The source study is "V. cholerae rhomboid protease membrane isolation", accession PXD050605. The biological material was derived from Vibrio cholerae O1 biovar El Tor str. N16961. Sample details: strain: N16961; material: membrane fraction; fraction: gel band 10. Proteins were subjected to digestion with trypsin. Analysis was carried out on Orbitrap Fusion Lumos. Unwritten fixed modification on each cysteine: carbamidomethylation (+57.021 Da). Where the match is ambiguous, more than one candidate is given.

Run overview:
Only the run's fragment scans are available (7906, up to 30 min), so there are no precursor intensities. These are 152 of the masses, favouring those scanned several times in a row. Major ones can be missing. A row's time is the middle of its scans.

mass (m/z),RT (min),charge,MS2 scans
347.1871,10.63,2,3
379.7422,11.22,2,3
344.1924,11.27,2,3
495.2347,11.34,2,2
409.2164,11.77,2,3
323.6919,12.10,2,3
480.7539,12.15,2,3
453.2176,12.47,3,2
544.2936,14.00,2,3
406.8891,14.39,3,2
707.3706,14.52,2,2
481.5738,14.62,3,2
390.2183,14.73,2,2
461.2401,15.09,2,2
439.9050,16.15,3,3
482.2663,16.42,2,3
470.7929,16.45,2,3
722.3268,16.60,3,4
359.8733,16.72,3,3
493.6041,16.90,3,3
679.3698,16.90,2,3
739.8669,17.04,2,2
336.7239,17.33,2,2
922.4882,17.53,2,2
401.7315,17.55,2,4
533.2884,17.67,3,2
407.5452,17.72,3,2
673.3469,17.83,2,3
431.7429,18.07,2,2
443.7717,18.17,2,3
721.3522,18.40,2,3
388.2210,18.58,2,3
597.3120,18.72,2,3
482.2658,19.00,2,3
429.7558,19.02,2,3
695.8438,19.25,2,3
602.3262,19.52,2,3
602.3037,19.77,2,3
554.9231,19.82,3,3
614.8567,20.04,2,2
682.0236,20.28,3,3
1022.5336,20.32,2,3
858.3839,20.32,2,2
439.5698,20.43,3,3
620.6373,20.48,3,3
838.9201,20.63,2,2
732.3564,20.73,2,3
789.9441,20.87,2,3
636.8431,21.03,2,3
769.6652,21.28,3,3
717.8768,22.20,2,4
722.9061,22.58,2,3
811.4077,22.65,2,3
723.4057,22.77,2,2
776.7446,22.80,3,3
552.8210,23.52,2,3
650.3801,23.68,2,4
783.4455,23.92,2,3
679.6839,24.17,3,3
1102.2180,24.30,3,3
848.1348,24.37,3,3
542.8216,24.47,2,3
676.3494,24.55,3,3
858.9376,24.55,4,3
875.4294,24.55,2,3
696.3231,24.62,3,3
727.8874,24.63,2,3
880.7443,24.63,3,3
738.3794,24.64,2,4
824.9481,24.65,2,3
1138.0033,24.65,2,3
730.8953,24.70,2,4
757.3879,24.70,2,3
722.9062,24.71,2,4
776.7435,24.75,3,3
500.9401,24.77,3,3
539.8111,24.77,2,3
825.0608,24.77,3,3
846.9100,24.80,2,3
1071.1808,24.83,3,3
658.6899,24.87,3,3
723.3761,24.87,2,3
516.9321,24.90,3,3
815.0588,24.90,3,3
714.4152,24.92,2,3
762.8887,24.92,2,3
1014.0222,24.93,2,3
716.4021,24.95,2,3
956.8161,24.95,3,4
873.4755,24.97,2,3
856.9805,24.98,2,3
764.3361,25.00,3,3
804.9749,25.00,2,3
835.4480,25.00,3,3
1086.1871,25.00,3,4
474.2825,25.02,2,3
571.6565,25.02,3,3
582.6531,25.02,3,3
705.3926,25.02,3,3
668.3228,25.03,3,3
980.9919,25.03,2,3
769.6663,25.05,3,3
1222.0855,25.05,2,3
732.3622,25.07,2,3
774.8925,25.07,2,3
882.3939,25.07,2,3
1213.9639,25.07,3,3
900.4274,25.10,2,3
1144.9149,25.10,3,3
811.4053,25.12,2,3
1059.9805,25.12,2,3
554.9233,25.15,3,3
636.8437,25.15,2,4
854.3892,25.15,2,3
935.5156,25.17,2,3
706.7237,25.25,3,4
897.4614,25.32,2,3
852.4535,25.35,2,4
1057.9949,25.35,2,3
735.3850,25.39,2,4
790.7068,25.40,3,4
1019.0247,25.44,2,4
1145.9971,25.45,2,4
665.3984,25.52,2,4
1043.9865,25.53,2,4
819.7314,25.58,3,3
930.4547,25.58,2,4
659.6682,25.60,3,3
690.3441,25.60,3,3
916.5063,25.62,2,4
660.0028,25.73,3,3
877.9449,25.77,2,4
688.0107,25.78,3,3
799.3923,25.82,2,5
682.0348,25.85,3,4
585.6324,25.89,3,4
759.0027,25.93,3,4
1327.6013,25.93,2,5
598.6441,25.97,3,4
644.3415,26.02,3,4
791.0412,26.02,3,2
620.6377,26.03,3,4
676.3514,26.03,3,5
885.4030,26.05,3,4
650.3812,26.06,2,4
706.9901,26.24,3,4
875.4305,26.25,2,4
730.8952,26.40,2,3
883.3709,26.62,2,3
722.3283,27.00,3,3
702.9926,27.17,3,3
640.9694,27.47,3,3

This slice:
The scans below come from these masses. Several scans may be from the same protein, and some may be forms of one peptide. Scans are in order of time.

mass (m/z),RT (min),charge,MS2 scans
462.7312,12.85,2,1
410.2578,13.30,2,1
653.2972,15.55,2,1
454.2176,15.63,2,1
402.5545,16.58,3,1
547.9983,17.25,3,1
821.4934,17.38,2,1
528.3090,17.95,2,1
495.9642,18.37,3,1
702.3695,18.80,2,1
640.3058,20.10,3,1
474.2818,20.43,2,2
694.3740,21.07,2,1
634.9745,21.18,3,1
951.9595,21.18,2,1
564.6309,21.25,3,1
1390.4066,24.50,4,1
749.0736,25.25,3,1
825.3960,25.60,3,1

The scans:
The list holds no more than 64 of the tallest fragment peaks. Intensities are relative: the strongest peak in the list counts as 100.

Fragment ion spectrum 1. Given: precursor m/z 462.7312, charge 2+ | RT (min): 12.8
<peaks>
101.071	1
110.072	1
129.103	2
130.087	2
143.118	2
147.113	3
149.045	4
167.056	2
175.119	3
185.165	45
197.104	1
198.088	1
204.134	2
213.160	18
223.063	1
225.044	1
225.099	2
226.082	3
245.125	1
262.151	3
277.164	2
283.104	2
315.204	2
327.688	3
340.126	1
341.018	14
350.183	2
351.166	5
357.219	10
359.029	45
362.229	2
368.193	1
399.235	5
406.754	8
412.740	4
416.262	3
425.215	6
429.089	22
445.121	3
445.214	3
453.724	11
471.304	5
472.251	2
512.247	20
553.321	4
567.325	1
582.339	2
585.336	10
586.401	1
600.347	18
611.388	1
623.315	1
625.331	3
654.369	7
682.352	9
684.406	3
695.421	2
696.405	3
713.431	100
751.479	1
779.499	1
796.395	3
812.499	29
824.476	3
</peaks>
Matched peaks: 175.119 [y1], 262.151 [y2], 425.215 [y3], 512.247 [y4], 625.331 [y5], 682.352 [y6], 796.395 [y7], 245.125 [y2-17], 225.099 [b2-18], 226.082 [b2-17], 283.104 [b3-17], 101.071 [a1], 453.724 [precursor-18^2]
Shortlist:
- QNGLSYSR	probable, 90%
From: Large ribosomal subunit protein bL20 (rplT, P0A479)
Probably co-isolated: IVIERPAK (2+, m/z 463.29): 147.113 [y1], 213.160 [b2], 315.204 [y3], 471.304 [y4], 600.347 [y5], 611.388 [b5], 713.431 [y6], 812.499 [y7]

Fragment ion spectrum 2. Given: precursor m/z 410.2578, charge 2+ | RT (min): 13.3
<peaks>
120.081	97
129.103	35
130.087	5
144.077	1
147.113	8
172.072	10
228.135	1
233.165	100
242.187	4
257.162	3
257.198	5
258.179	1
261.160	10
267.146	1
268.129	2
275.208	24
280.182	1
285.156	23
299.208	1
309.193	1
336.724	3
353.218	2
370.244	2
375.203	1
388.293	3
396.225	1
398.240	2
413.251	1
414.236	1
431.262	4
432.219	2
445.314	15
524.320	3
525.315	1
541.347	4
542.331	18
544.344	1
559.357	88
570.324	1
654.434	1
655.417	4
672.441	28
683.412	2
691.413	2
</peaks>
Matched peaks: 147.113 [y1], 275.208 [y2], 388.293 [y3], 445.314 [y4], 559.357 [y5], 280.182 [y5^2], 672.441 [y6], 336.724 [y6^2], 261.160 [b2], 375.203 [b3], 129.103 [y1-18], 130.087 [y1-17], 257.198 [y2-18], 258.179 [y2-17], 542.331 [y5-17], 655.417 [y6-17], 233.165 [a2], 144.077 [int(NG-28)], 172.072 [int(NG)], 228.135 [int(IN)], 242.187 [int(LK)], 285.156 [int(ING)], 299.208 [int(GLK)], 398.240 [int(INGL)], 413.251 [int(NGLK)], 120.081 [immonium F]
Shortlist:
- FINGLKK	confident, 99%
From: Large ribosomal subunit protein bL20 (rplT, P0A479)

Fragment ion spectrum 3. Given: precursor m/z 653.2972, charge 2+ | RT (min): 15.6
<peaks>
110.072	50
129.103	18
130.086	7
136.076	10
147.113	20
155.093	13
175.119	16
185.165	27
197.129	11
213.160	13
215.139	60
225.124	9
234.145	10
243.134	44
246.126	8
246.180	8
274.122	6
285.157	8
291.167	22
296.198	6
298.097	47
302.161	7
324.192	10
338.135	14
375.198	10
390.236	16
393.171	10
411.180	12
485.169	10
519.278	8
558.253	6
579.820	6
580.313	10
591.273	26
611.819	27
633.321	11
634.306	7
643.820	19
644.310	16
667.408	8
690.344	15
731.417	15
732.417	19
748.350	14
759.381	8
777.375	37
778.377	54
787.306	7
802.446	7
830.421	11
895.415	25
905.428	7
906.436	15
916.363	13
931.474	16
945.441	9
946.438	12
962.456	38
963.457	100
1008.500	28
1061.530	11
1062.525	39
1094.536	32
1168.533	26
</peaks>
Matched peaks: nothing assigned
Shortlist: unidentified

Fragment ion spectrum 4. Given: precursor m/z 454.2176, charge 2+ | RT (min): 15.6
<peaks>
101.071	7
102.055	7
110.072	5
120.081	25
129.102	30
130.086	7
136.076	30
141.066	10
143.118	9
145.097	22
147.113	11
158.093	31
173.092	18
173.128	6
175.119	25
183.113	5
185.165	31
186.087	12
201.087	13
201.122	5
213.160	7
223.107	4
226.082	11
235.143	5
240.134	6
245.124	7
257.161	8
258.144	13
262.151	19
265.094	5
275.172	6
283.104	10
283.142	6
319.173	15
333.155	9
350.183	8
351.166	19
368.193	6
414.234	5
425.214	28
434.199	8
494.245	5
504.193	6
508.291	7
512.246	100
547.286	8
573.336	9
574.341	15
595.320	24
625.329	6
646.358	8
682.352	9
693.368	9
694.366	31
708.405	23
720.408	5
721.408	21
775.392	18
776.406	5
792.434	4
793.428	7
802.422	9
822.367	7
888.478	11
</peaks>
Compared with scan 1, this peptide measures about 17.03 Da lighter. Shared peaks include that scan's y1, y2, y3, y4, y5 and y6.
Matched peaks: 175.119 [y1], 262.151 [y2], 425.214 [y3], 512.246 [y4], 625.329 [y5], 682.352 [y6], 226.082 [b2], 283.104 [b3], 158.093 [y1-17], 245.124 [y2-17], 265.094 [b3-18], 240.134 [int(GLS-18)], 258.144 [int(GLS)], 101.071 [immonium Q], 136.076 [immonium Y]
Shortlist:
- [Gln->pyro-Glu]-QNGLSYSR	confident, 99%
From: Large ribosomal subunit protein bL20 (rplT, P0A479)
Probably co-isolated: TADGKIEVLDGSR (3+, m/z 454.24): 173.092 [b2], 319.173 [y3], 434.199 [y4], 547.286 [y5], 775.392 [y7], 888.478 [y8]

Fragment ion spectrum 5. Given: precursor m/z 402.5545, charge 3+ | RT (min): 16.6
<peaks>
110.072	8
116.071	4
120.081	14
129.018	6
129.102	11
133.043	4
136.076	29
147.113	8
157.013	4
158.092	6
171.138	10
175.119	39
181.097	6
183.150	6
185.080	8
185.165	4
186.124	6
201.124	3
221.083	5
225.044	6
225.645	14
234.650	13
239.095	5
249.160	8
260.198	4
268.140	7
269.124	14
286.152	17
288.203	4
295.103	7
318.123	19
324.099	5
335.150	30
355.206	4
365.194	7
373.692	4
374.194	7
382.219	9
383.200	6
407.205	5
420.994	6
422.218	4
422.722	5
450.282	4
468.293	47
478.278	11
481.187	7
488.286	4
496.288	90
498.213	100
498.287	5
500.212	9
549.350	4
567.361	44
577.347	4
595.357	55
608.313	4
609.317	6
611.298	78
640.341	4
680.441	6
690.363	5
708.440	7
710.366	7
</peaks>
Matched peaks: 175.119 [y1], 335.150 [y2], 498.213 [y3], 611.298 [y4], 710.366 [y5], 286.152 [b2], 383.200 [b3], 496.288 [b4], 595.357 [b5], 708.440 [b6], 158.092 [y1-17], 318.123 [y2-17], 481.187 [y3-17], 268.140 [b2-18], 269.124 [b2-17], 365.194 [b3-18], 478.278 [b4-18], 577.347 [b5-18], 355.206 [a3], 468.293 [a4], 567.361 [a5], 680.441 [a6], 324.099 [int(YC)], 133.043 [immonium C(cam)], 136.076 [immonium Y]
Shortlist:
- ERPIVLYCR	confident, 99%
From: Phage shock protein E (VC_A0100, Q9KN65)

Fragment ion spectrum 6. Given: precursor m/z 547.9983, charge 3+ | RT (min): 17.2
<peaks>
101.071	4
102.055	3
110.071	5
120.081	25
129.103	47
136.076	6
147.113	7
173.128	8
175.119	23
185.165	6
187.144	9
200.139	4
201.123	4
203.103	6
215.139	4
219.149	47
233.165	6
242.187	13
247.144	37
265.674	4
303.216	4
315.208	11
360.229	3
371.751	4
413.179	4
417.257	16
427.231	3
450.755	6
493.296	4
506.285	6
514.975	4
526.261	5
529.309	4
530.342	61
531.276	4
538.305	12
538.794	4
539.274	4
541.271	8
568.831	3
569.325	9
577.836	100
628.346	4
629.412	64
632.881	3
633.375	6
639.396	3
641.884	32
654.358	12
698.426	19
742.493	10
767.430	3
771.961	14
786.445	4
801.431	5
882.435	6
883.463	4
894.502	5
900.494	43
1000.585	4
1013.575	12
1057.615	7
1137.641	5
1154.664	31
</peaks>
Matched peaks: 175.119 [y1], 303.216 [y2], 417.257 [y3], 530.342 [y4], 265.674 [y4^2], 629.412 [y5], 315.208 [y5^2], 742.493 [y6], 371.751 [y6^2], 1000.585 [y9], 1057.615 [y10], 529.309 [y10^2], 1154.664 [y11], 577.836 [y11^2], 641.884 [y12^2], 698.426 [y13^2], 771.961 [y14^2], 514.975 [y14^3], 247.144 [b2], 360.229 [b3], 786.445 [b8], 900.494 [b9], 450.755 [b9^2], 1013.575 [b10], 1137.641 [y11-17], 568.831 [y11-18^2], 569.325 [y11-17^2], 632.881 [y12-18^2], 633.375 [y12-17^2], 883.463 [b9-17], 219.149 [a2], 242.187 [int(IK)], 413.179 [int(PGSGN)], 526.261 [int(PGSGNI)], 120.081 [immonium F]
Shortlist:
- VFIKPGSGNIVINKR	confident, 99%
From: Small ribosomal subunit protein uS9 (rpsI, Q9KUF0)

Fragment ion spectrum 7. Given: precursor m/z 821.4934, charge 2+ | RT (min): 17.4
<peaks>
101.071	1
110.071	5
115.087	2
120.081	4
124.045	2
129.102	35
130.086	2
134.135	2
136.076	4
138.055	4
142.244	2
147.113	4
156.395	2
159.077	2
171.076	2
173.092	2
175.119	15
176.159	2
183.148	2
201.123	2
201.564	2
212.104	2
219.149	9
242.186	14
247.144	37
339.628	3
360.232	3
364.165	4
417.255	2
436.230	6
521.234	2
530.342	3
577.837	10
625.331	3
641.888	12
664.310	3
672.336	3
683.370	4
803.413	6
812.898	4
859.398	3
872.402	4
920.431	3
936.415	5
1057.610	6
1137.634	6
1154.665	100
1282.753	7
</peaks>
Same neutral mass as scan 6, at another charge and at about the same time. Recurring here: scan 6's b3, y1, y3, y4, y10, y11, y11^2 and y12^2.
Matched peaks: 175.119 [y1], 417.255 [y3], 530.342 [y4], 1057.610 [y10], 1154.665 [y11], 577.837 [y11^2], 1282.753 [y12], 641.888 [y12^2], 247.144 [b2], 360.232 [b3], 1137.634 [y11-17], 219.149 [a2], 242.186 [int(IK)], 120.081 [immonium F]
Shortlist:
- VFIKPGSGNIVINKR	confident, 99%
From: Small ribosomal subunit protein uS9 (rpsI, Q9KUF0)

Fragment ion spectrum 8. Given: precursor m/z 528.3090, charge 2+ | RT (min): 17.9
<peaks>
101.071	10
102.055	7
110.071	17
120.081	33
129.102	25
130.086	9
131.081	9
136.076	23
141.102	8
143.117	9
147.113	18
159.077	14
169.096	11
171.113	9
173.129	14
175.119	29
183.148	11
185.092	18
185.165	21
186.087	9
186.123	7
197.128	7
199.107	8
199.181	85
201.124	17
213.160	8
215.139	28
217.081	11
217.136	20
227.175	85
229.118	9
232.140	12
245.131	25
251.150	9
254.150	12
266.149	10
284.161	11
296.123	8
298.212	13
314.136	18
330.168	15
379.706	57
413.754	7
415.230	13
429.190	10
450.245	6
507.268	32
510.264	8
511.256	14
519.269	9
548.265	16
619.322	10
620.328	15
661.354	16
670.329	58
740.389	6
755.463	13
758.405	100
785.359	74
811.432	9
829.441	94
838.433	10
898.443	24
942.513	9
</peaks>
Matched peaks: 147.113 [y1], 548.265 [y5], 661.354 [y6], 758.405 [y7], 379.706 [y7^2], 829.441 [y8], 227.175 [b2], 298.212 [b3], 129.102 [y1-18], 130.086 [y1-17], 740.389 [y7-18], 811.432 [y8-18], 199.181 [a2]
Shortlist:
- LLAPLNDATK	confident, 99%
From: Uncharacterized protein (VC_1077, Q9KT28)

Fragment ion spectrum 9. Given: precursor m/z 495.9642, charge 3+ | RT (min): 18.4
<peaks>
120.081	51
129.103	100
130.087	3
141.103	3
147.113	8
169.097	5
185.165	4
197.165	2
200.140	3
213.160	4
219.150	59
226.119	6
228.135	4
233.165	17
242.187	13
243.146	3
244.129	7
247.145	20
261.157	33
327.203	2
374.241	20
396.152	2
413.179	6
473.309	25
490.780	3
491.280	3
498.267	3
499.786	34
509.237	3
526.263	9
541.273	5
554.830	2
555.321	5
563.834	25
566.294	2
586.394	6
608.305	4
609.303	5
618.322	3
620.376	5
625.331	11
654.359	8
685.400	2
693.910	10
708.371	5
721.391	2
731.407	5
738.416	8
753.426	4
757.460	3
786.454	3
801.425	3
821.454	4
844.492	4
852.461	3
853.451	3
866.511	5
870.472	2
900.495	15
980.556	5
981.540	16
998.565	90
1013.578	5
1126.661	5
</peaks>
Against scan 7, the neutral mass is about 156.10 Da lighter. The peaks in common include that scan's b2. Moved by the same mass, divided by the ion's charge: that scan's y3 to 261.157 (y2 here), y4 to 374.241 (y3 here), y11 to 998.565 (y10 here), y11^2 to 499.786 (y10^2 here), y12 to 1126.661 (y11 here).
Matched peaks: 147.113 [y1], 261.157 [y2], 374.241 [y3], 473.309 [y4], 586.394 [y5], 757.460 [y7], 844.492 [y8], 998.565 [y10], 499.786 [y10^2], 1126.661 [y11], 563.834 [y11^2], 620.376 [y12^2], 693.910 [y13^2], 247.145 [b2], 786.454 [b8], 900.495 [b9], 1013.578 [b10], 129.103 [y1-18], 130.087 [y1-17], 243.146 [y2-18], 244.129 [y2-17], 980.556 [y10-18], 981.540 [y10-17], 490.780 [y10-18^2], 554.830 [y11-18^2], 555.321 [y11-17^2], 685.400 [y13-17^2], 219.150 [a2], 185.165 [int(IV-28)], 200.140 [int(NI-28)], 213.160 [int(IV)], 228.135 [int(NI)], 242.187 [int(IK)], 327.203 [int(NIV)], 413.179 [int(PGSGN)], 526.263 [int(PGSGNI)], 120.081 [immonium F], 491.280 [y10-18^2 13C]
Shortlist:
- VFIKPGSGNIVINK	confident, 99%
From: Small ribosomal subunit protein uS9 (rpsI, Q9KUF0)

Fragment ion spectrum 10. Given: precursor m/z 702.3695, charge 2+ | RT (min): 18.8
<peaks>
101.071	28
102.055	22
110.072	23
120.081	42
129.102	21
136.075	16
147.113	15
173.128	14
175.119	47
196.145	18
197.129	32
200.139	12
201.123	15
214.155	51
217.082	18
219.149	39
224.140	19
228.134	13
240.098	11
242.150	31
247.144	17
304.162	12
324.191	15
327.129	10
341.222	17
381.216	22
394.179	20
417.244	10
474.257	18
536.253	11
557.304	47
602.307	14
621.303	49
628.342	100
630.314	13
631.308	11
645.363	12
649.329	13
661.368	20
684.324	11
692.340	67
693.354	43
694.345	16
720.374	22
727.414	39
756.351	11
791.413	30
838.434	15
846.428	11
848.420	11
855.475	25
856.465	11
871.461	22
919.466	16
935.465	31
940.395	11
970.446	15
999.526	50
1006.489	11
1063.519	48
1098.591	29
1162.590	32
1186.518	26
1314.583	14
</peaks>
Matched peaks: 175.119 [y1], 536.253 [y4], 649.329 [y5], 720.374 [y6], 848.420 [y7], 935.465 [y8], 1006.489 [y9], 1063.519 [y10], 1162.590 [y11], 242.150 [b2], 341.222 [b3], 871.461 [y8-64], 999.526 [y10-64], 1098.591 [y11-64], 224.140 [b2-18], 324.191 [b3-17], 381.216 [b4-17], 101.071 [a1], 214.155 [a2], 693.354 [precursor-18^2], 228.134 [int(VGA)]
Shortlist:
- QLVGASQAIDM[Oxidation]VR	confident, 99%
From: Methylenetetrahydrofolate reductase (VC_2685, Q9KNP6)

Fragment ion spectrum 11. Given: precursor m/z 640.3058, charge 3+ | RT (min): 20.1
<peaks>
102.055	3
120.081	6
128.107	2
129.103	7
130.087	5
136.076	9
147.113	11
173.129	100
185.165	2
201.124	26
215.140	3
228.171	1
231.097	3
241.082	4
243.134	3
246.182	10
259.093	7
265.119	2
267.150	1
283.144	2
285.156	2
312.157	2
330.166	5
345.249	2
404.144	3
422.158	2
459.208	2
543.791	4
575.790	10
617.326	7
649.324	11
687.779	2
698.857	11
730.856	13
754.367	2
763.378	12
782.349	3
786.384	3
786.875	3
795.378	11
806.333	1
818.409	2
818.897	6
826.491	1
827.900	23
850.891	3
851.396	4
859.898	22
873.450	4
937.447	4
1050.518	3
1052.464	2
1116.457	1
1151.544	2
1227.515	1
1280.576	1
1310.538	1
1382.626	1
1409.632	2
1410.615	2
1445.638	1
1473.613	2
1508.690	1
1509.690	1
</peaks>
Matched peaks: 147.113 [y1], 246.182 [y2], 345.249 [y3], 173.129 [y3^2], 937.447 [y8], 575.790 [y10^2], 649.324 [y11^2], 730.856 [y12^2], 795.378 [y13^2], 859.898 [y14^2], 201.124 [b2], 330.166 [b3], 459.208 [b4], 129.103 [y1-18], 130.087 [y1-17], 228.171 [y2-18], 873.450 [y8-64], 543.791 [y10-64^2], 617.326 [y11-64^2], 698.857 [y12-64^2], 763.378 [y13-64^2], 827.900 [y14-64^2], 850.891 [y14-18^2], 312.157 [b3-18], 215.140 [int(LE-28)], 231.097 [int(EE-28)], 241.082 [int(EE-18)], 243.134 [int(LE)], 259.093 [int(EE)], 404.144 [int(EEY-18)], 422.158 [int(EEY)], 102.055 [immonium E], 120.081 [immonium F], 136.076 [immonium Y], 851.396 [y14-18^2 13C]
Shortlist:
- SLEEYFGRPTSCM[Oxidation]VVK	confident, 99%
From: Small ribosomal subunit protein uS9 (rpsI, Q9KUF0)

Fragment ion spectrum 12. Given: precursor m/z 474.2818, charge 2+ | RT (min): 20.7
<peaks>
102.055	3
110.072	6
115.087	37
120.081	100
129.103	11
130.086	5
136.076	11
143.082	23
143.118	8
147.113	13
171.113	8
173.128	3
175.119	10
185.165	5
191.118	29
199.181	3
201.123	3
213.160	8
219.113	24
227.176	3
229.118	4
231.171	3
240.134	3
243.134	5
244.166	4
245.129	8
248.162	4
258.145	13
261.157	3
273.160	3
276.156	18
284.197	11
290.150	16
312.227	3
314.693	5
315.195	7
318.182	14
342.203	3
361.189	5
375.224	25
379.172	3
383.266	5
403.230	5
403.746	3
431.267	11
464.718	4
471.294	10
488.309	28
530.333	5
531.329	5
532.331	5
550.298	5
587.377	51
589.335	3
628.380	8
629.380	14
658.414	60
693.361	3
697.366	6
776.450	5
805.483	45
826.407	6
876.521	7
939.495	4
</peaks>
Matched peaks: 147.113 [y1], 276.156 [y2], 375.224 [y3], 488.309 [y4], 587.377 [y5], 658.414 [y6], 805.483 [y7], 876.521 [y8], 143.082 [b2], 290.150 [b3], 361.189 [b4], 129.103 [y1-18], 130.086 [y1-17], 258.145 [y2-18], 115.087 [a2], 143.118 [int(AV-28)], 171.113 [int(AV)], 185.165 [int(VL-28)], 191.118 [int(AF-28)], 201.123 [int(VE-28)], 213.160 [int(VL)], 219.113 [int(AF)], 229.118 [int(VE)], 284.197 [int(AVL)], 312.227 [int(VLV)], 318.182 [int(FAV)], 342.203 [int(LVE)], 383.266 [int(AVLV)], 431.267 [int(FAVL)], 102.055 [immonium E], 120.081 [immonium F]
Shortlist:
- AAFAVLVEK	confident, 99%
From: Large ribosomal subunit protein bL20 (rplT, P0A479)

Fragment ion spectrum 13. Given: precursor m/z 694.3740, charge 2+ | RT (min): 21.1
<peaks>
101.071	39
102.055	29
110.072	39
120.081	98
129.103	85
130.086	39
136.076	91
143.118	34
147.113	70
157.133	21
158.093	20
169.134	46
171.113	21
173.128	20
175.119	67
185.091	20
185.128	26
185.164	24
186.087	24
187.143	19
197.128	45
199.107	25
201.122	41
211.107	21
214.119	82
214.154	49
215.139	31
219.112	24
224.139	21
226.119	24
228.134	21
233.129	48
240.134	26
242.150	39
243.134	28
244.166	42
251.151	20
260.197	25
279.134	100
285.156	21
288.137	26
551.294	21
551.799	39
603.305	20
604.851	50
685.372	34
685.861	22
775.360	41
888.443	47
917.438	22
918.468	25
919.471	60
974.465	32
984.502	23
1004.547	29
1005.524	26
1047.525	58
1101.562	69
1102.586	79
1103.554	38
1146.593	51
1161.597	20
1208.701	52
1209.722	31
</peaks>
Relative to scan 10, the neutral mass is about 15.99 Da lighter. Recurring here: scan 10's b2 and y1. Shifted by that mass: scan 10's y8 to 919.471, y10 to 1047.525, y11 to 1146.593.
Matched peaks: 175.119 [y1], 919.471 [y8], 1047.525 [y10], 1146.593 [y11], 242.150 [b2], 158.093 [y1-17], 224.139 [b2-18], 101.071 [a1], 214.154 [a2], 685.372 [precursor-18^2], 685.861 [precursor-17^2]
Shortlist:
- QLVGASQAIDMVR	probable, 90%
From: Methylenetetrahydrofolate reductase (VC_2685, Q9KNP6)

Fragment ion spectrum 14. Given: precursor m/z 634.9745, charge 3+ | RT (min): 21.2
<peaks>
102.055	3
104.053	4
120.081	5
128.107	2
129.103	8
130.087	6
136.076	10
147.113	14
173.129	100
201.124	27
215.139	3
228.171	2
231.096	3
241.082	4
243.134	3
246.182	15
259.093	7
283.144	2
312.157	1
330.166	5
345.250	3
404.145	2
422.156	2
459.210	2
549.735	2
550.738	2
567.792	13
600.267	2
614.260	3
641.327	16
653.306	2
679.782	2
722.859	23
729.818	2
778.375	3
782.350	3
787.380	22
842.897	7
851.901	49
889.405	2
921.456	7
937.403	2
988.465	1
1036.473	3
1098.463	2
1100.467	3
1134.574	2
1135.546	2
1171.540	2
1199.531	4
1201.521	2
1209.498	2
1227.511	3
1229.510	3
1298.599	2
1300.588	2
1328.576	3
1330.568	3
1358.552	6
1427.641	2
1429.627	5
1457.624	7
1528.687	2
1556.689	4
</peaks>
Relative to scan 11, the neutral mass is about 15.99 Da lighter. The peaks in common include scan 11's b2, b3, b4, y1, y2, y3 and y3^2. Shifted by that mass, divided by the ion's charge: scan 11's y8 to 921.456, y10^2 to 567.792, y11^2 to 641.327, y12^2 to 722.859, y13^2 to 787.380.
Matched peaks: 147.113 [y1], 246.182 [y2], 345.250 [y3], 173.129 [y3^2], 921.456 [y8], 1134.574 [y10], 567.792 [y10^2], 641.327 [y11^2], 722.859 [y12^2], 787.380 [y13^2], 851.901 [y14^2], 201.124 [b2], 330.166 [b3], 459.210 [b4], 1427.641 [b12], 129.103 [y1-18], 130.087 [y1-17], 228.171 [y2-18], 778.375 [y13-18^2], 842.897 [y14-18^2], 312.157 [b3-18], 215.139 [int(LE-28)], 231.096 [int(EE-28)], 241.082 [int(EE-18)], 243.134 [int(LE)], 259.093 [int(EE)], 404.145 [int(EEY-18)], 422.156 [int(EEY)], 102.055 [immonium E], 104.053 [immonium M], 120.081 [immonium F], 136.076 [immonium Y]
Shortlist:
- SLEEYFGRPTSCMVVK	confident, 99%
From: Small ribosomal subunit protein uS9 (rpsI, Q9KUF0)

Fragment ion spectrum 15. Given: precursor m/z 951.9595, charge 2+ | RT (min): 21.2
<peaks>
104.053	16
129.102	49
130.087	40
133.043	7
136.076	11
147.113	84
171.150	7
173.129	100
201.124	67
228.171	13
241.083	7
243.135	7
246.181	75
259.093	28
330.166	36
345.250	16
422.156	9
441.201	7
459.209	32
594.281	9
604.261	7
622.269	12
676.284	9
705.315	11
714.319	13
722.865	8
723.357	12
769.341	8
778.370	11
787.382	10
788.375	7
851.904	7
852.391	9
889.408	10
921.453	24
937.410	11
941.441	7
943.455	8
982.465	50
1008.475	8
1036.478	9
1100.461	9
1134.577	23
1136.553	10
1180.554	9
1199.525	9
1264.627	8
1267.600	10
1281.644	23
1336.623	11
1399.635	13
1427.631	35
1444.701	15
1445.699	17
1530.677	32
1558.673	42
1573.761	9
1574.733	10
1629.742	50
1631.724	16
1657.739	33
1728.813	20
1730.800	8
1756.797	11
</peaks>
Same neutral mass as scan 14, in a different charge state and at about the same time. The peaks in common include scan 14's y1, y2, y3, y8, y10, y12^2, y13^2 and y14^2.
Matched peaks: 147.113 [y1], 246.181 [y2], 345.250 [y3], 723.357 [y6], 921.453 [y8], 1134.577 [y10], 1281.644 [y11], 1444.701 [y12], 722.865 [y12^2], 1573.761 [y13], 787.382 [y13^2], 851.904 [y14^2], 201.124 [b2], 330.166 [b3], 459.209 [b4], 622.269 [b5], 769.341 [b6], 982.465 [b8], 1180.554 [b10], 1267.600 [b11], 1427.631 [b12], 714.319 [b12^2], 1558.673 [b13], 1657.739 [b14], 1756.797 [b15], 129.102 [y1-18], 130.087 [y1-17], 228.171 [y2-18], 1264.627 [y11-17], 778.370 [y13-18^2], 441.201 [b4-18], 604.261 [b5-18], 705.315 [b12-18^2], 173.129 [a2], 594.281 [a5], 1399.635 [a12], 1530.677 [a13], 1629.742 [a14], 1728.813 [a15], 943.455 [precursor-17^2], 241.083 [int(EE-18)], 243.135 [int(LE)], 259.093 [int(EE)], 422.156 [int(EEY)], 676.284 [int(PTSCMV)], 104.053 [immonium M], 133.043 [immonium C(cam)], 136.076 [immonium Y], 1445.699 [y12 13C]
Shortlist:
- SLEEYFGRPTSCMVVK	confident, 99%
From: Small ribosomal subunit protein uS9 (rpsI, Q9KUF0)

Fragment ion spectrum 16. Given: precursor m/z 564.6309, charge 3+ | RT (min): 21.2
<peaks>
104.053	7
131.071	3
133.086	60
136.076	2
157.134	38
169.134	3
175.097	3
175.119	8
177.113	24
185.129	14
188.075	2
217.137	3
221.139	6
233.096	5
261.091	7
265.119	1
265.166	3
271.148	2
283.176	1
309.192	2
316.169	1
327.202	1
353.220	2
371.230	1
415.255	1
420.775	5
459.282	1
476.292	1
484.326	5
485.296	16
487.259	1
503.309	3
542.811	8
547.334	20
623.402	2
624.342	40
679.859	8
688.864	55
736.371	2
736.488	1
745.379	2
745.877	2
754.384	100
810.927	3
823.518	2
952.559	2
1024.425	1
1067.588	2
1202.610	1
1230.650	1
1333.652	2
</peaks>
Matched peaks: 175.119 [y1], 484.326 [y4], 420.775 [y7^2], 485.296 [y8^2], 542.811 [y9^2], 624.342 [y10^2], 688.864 [y11^2], 754.384 [y12^2], 810.927 [y13^2], 185.129 [b2], 316.169 [b3], 623.402 [y5-17], 736.488 [y6-17], 823.518 [y7-17], 952.559 [y8-17], 476.292 [y8-18^2], 1067.588 [y9-17], 1230.650 [y10-17], 679.859 [y11-18^2], 745.379 [y12-18^2], 745.877 [y12-17^2], 157.134 [a2], 233.096 [int(ME-28)], 261.091 [int(ME)], 104.053 [immonium M], 136.076 [immonium Y]
Shortlist:
- ALMEYDESLRPVLR	confident, 99%
From: Small ribosomal subunit protein uS9 (rpsI, Q9KUF0)

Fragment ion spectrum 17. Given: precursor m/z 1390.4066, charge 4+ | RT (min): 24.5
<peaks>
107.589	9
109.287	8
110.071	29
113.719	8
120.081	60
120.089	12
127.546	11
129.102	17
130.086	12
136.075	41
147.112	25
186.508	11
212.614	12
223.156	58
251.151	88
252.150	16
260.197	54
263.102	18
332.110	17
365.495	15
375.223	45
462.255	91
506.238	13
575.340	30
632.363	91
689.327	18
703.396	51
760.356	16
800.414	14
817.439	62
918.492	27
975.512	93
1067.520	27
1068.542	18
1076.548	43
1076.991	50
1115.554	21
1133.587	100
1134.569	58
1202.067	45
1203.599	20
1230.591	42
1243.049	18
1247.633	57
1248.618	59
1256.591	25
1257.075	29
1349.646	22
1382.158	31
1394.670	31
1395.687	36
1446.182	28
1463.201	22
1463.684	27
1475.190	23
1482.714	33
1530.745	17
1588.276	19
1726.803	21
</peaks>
Matched peaks: nothing assigned
Shortlist: no reliable match

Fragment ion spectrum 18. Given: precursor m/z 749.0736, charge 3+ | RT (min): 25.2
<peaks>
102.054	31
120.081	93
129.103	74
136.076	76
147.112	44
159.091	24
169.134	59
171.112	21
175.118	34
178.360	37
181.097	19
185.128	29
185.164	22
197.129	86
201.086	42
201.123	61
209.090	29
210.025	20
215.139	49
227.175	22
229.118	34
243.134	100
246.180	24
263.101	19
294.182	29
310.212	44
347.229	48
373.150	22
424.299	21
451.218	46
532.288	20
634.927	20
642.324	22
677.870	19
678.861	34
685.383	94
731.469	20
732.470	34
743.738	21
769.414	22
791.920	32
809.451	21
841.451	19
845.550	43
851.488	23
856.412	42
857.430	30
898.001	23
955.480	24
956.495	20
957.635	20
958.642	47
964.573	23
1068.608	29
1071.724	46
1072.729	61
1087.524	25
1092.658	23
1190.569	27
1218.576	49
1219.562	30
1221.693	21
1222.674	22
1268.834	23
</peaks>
Matched peaks: 147.112 [y1], 246.180 [y2], 347.229 [y3], 851.488 [y7], 964.573 [y8], 1092.658 [y9], 1221.693 [y10], 791.920 [y13^2], 841.451 [y14^2], 898.001 [y15^2], 209.090 [b2], 451.218 [b4], 129.103 [y1-18], 809.451 [y14-64^2], 181.097 [a2], 294.182 [a3], 102.054 [immonium E], 136.076 [immonium Y]
Shortlist:
- [Gln->pyro-Glu]-QPLELVDM[Oxidation]VEKLDLYITVK	confident, 99%
From: Small ribosomal subunit protein uS9 (rpsI, Q9KUF0)

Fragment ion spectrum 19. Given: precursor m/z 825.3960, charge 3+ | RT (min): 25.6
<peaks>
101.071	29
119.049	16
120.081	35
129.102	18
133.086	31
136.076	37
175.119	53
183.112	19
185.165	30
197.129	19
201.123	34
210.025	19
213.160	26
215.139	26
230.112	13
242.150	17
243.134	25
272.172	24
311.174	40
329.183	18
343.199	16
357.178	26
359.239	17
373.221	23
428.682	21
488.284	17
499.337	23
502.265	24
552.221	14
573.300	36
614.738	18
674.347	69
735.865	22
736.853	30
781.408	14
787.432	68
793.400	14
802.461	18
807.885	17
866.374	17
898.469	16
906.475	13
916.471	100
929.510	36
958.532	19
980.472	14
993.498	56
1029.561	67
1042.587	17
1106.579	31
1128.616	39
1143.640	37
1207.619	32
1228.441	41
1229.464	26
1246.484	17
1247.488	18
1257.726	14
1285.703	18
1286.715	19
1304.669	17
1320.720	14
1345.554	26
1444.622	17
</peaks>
Matched peaks: nothing assigned
Shortlist: none found
Part of the spectrum fits: HSIMENQM[Oxidation]DGSVVLEITAETPR (3+, m/z 825.07): 175.119 [y1], 272.172 [y2], 373.221 [y3], 502.265 [y4], 573.300 [y5], 674.347 [y6], 787.432 [y7], 916.471 [y8], 1029.561 [y9], 1246.484 [b11], 1345.554 [b12], 1444.622 [b13]

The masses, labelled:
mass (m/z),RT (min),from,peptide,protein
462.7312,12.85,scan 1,QNGLSYSR,rplT
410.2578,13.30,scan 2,FINGLKK,rplT
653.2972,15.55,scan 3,unassigned,-
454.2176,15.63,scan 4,[Gln->pyro-Glu]-QNGLSYSR,rplT
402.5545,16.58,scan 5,ERPIVLYCR,Phage shock protein E (Q9KN65)
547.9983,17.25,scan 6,VFIKPGSGNIVINKR,rpsI
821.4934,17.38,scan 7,VFIKPGSGNIVINKR,rpsI
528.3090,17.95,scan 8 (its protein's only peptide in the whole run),LLAPLNDATK,Uncharacterized protein (Q9KT28) (rests on one peptide)
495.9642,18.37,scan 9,VFIKPGSGNIVINK,rpsI
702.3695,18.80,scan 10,QLVGASQAIDM[Oxidation]VR,Methylenetetrahydrofolate reductase (Q9KNP6)
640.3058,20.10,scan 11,SLEEYFGRPTSCM[Oxidation]VVK,rpsI
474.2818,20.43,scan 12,AAFAVLVEK,rplT
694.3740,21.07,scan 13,QLVGASQAIDMVR,Methylenetetrahydrofolate reductase (Q9KNP6)
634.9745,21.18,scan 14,SLEEYFGRPTSCMVVK,rpsI
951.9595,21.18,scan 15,SLEEYFGRPTSCMVVK,rpsI
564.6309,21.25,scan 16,ALMEYDESLRPVLR,rpsI
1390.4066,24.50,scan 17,unassigned,-
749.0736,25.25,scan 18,[Gln->pyro-Glu]-QPLELVDM[Oxidation]VEKLDLYITVK,rpsI
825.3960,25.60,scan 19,unassigned,-

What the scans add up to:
- Scans 1, 2, 4 and 12: 3 peptides of Large ribosomal subunit protein bL20 (rplT, P0A479). These scans cover residues 71-85 and 104-112 of its 117 residues.
- Scans 6, 7, 9, 11, 14, 15, 16 and 18: 5 peptides of Small ribosomal subunit protein uS9 (rpsI, Q9KUF0). These scans cover residues 19-68 and 86-99 of its 130 residues.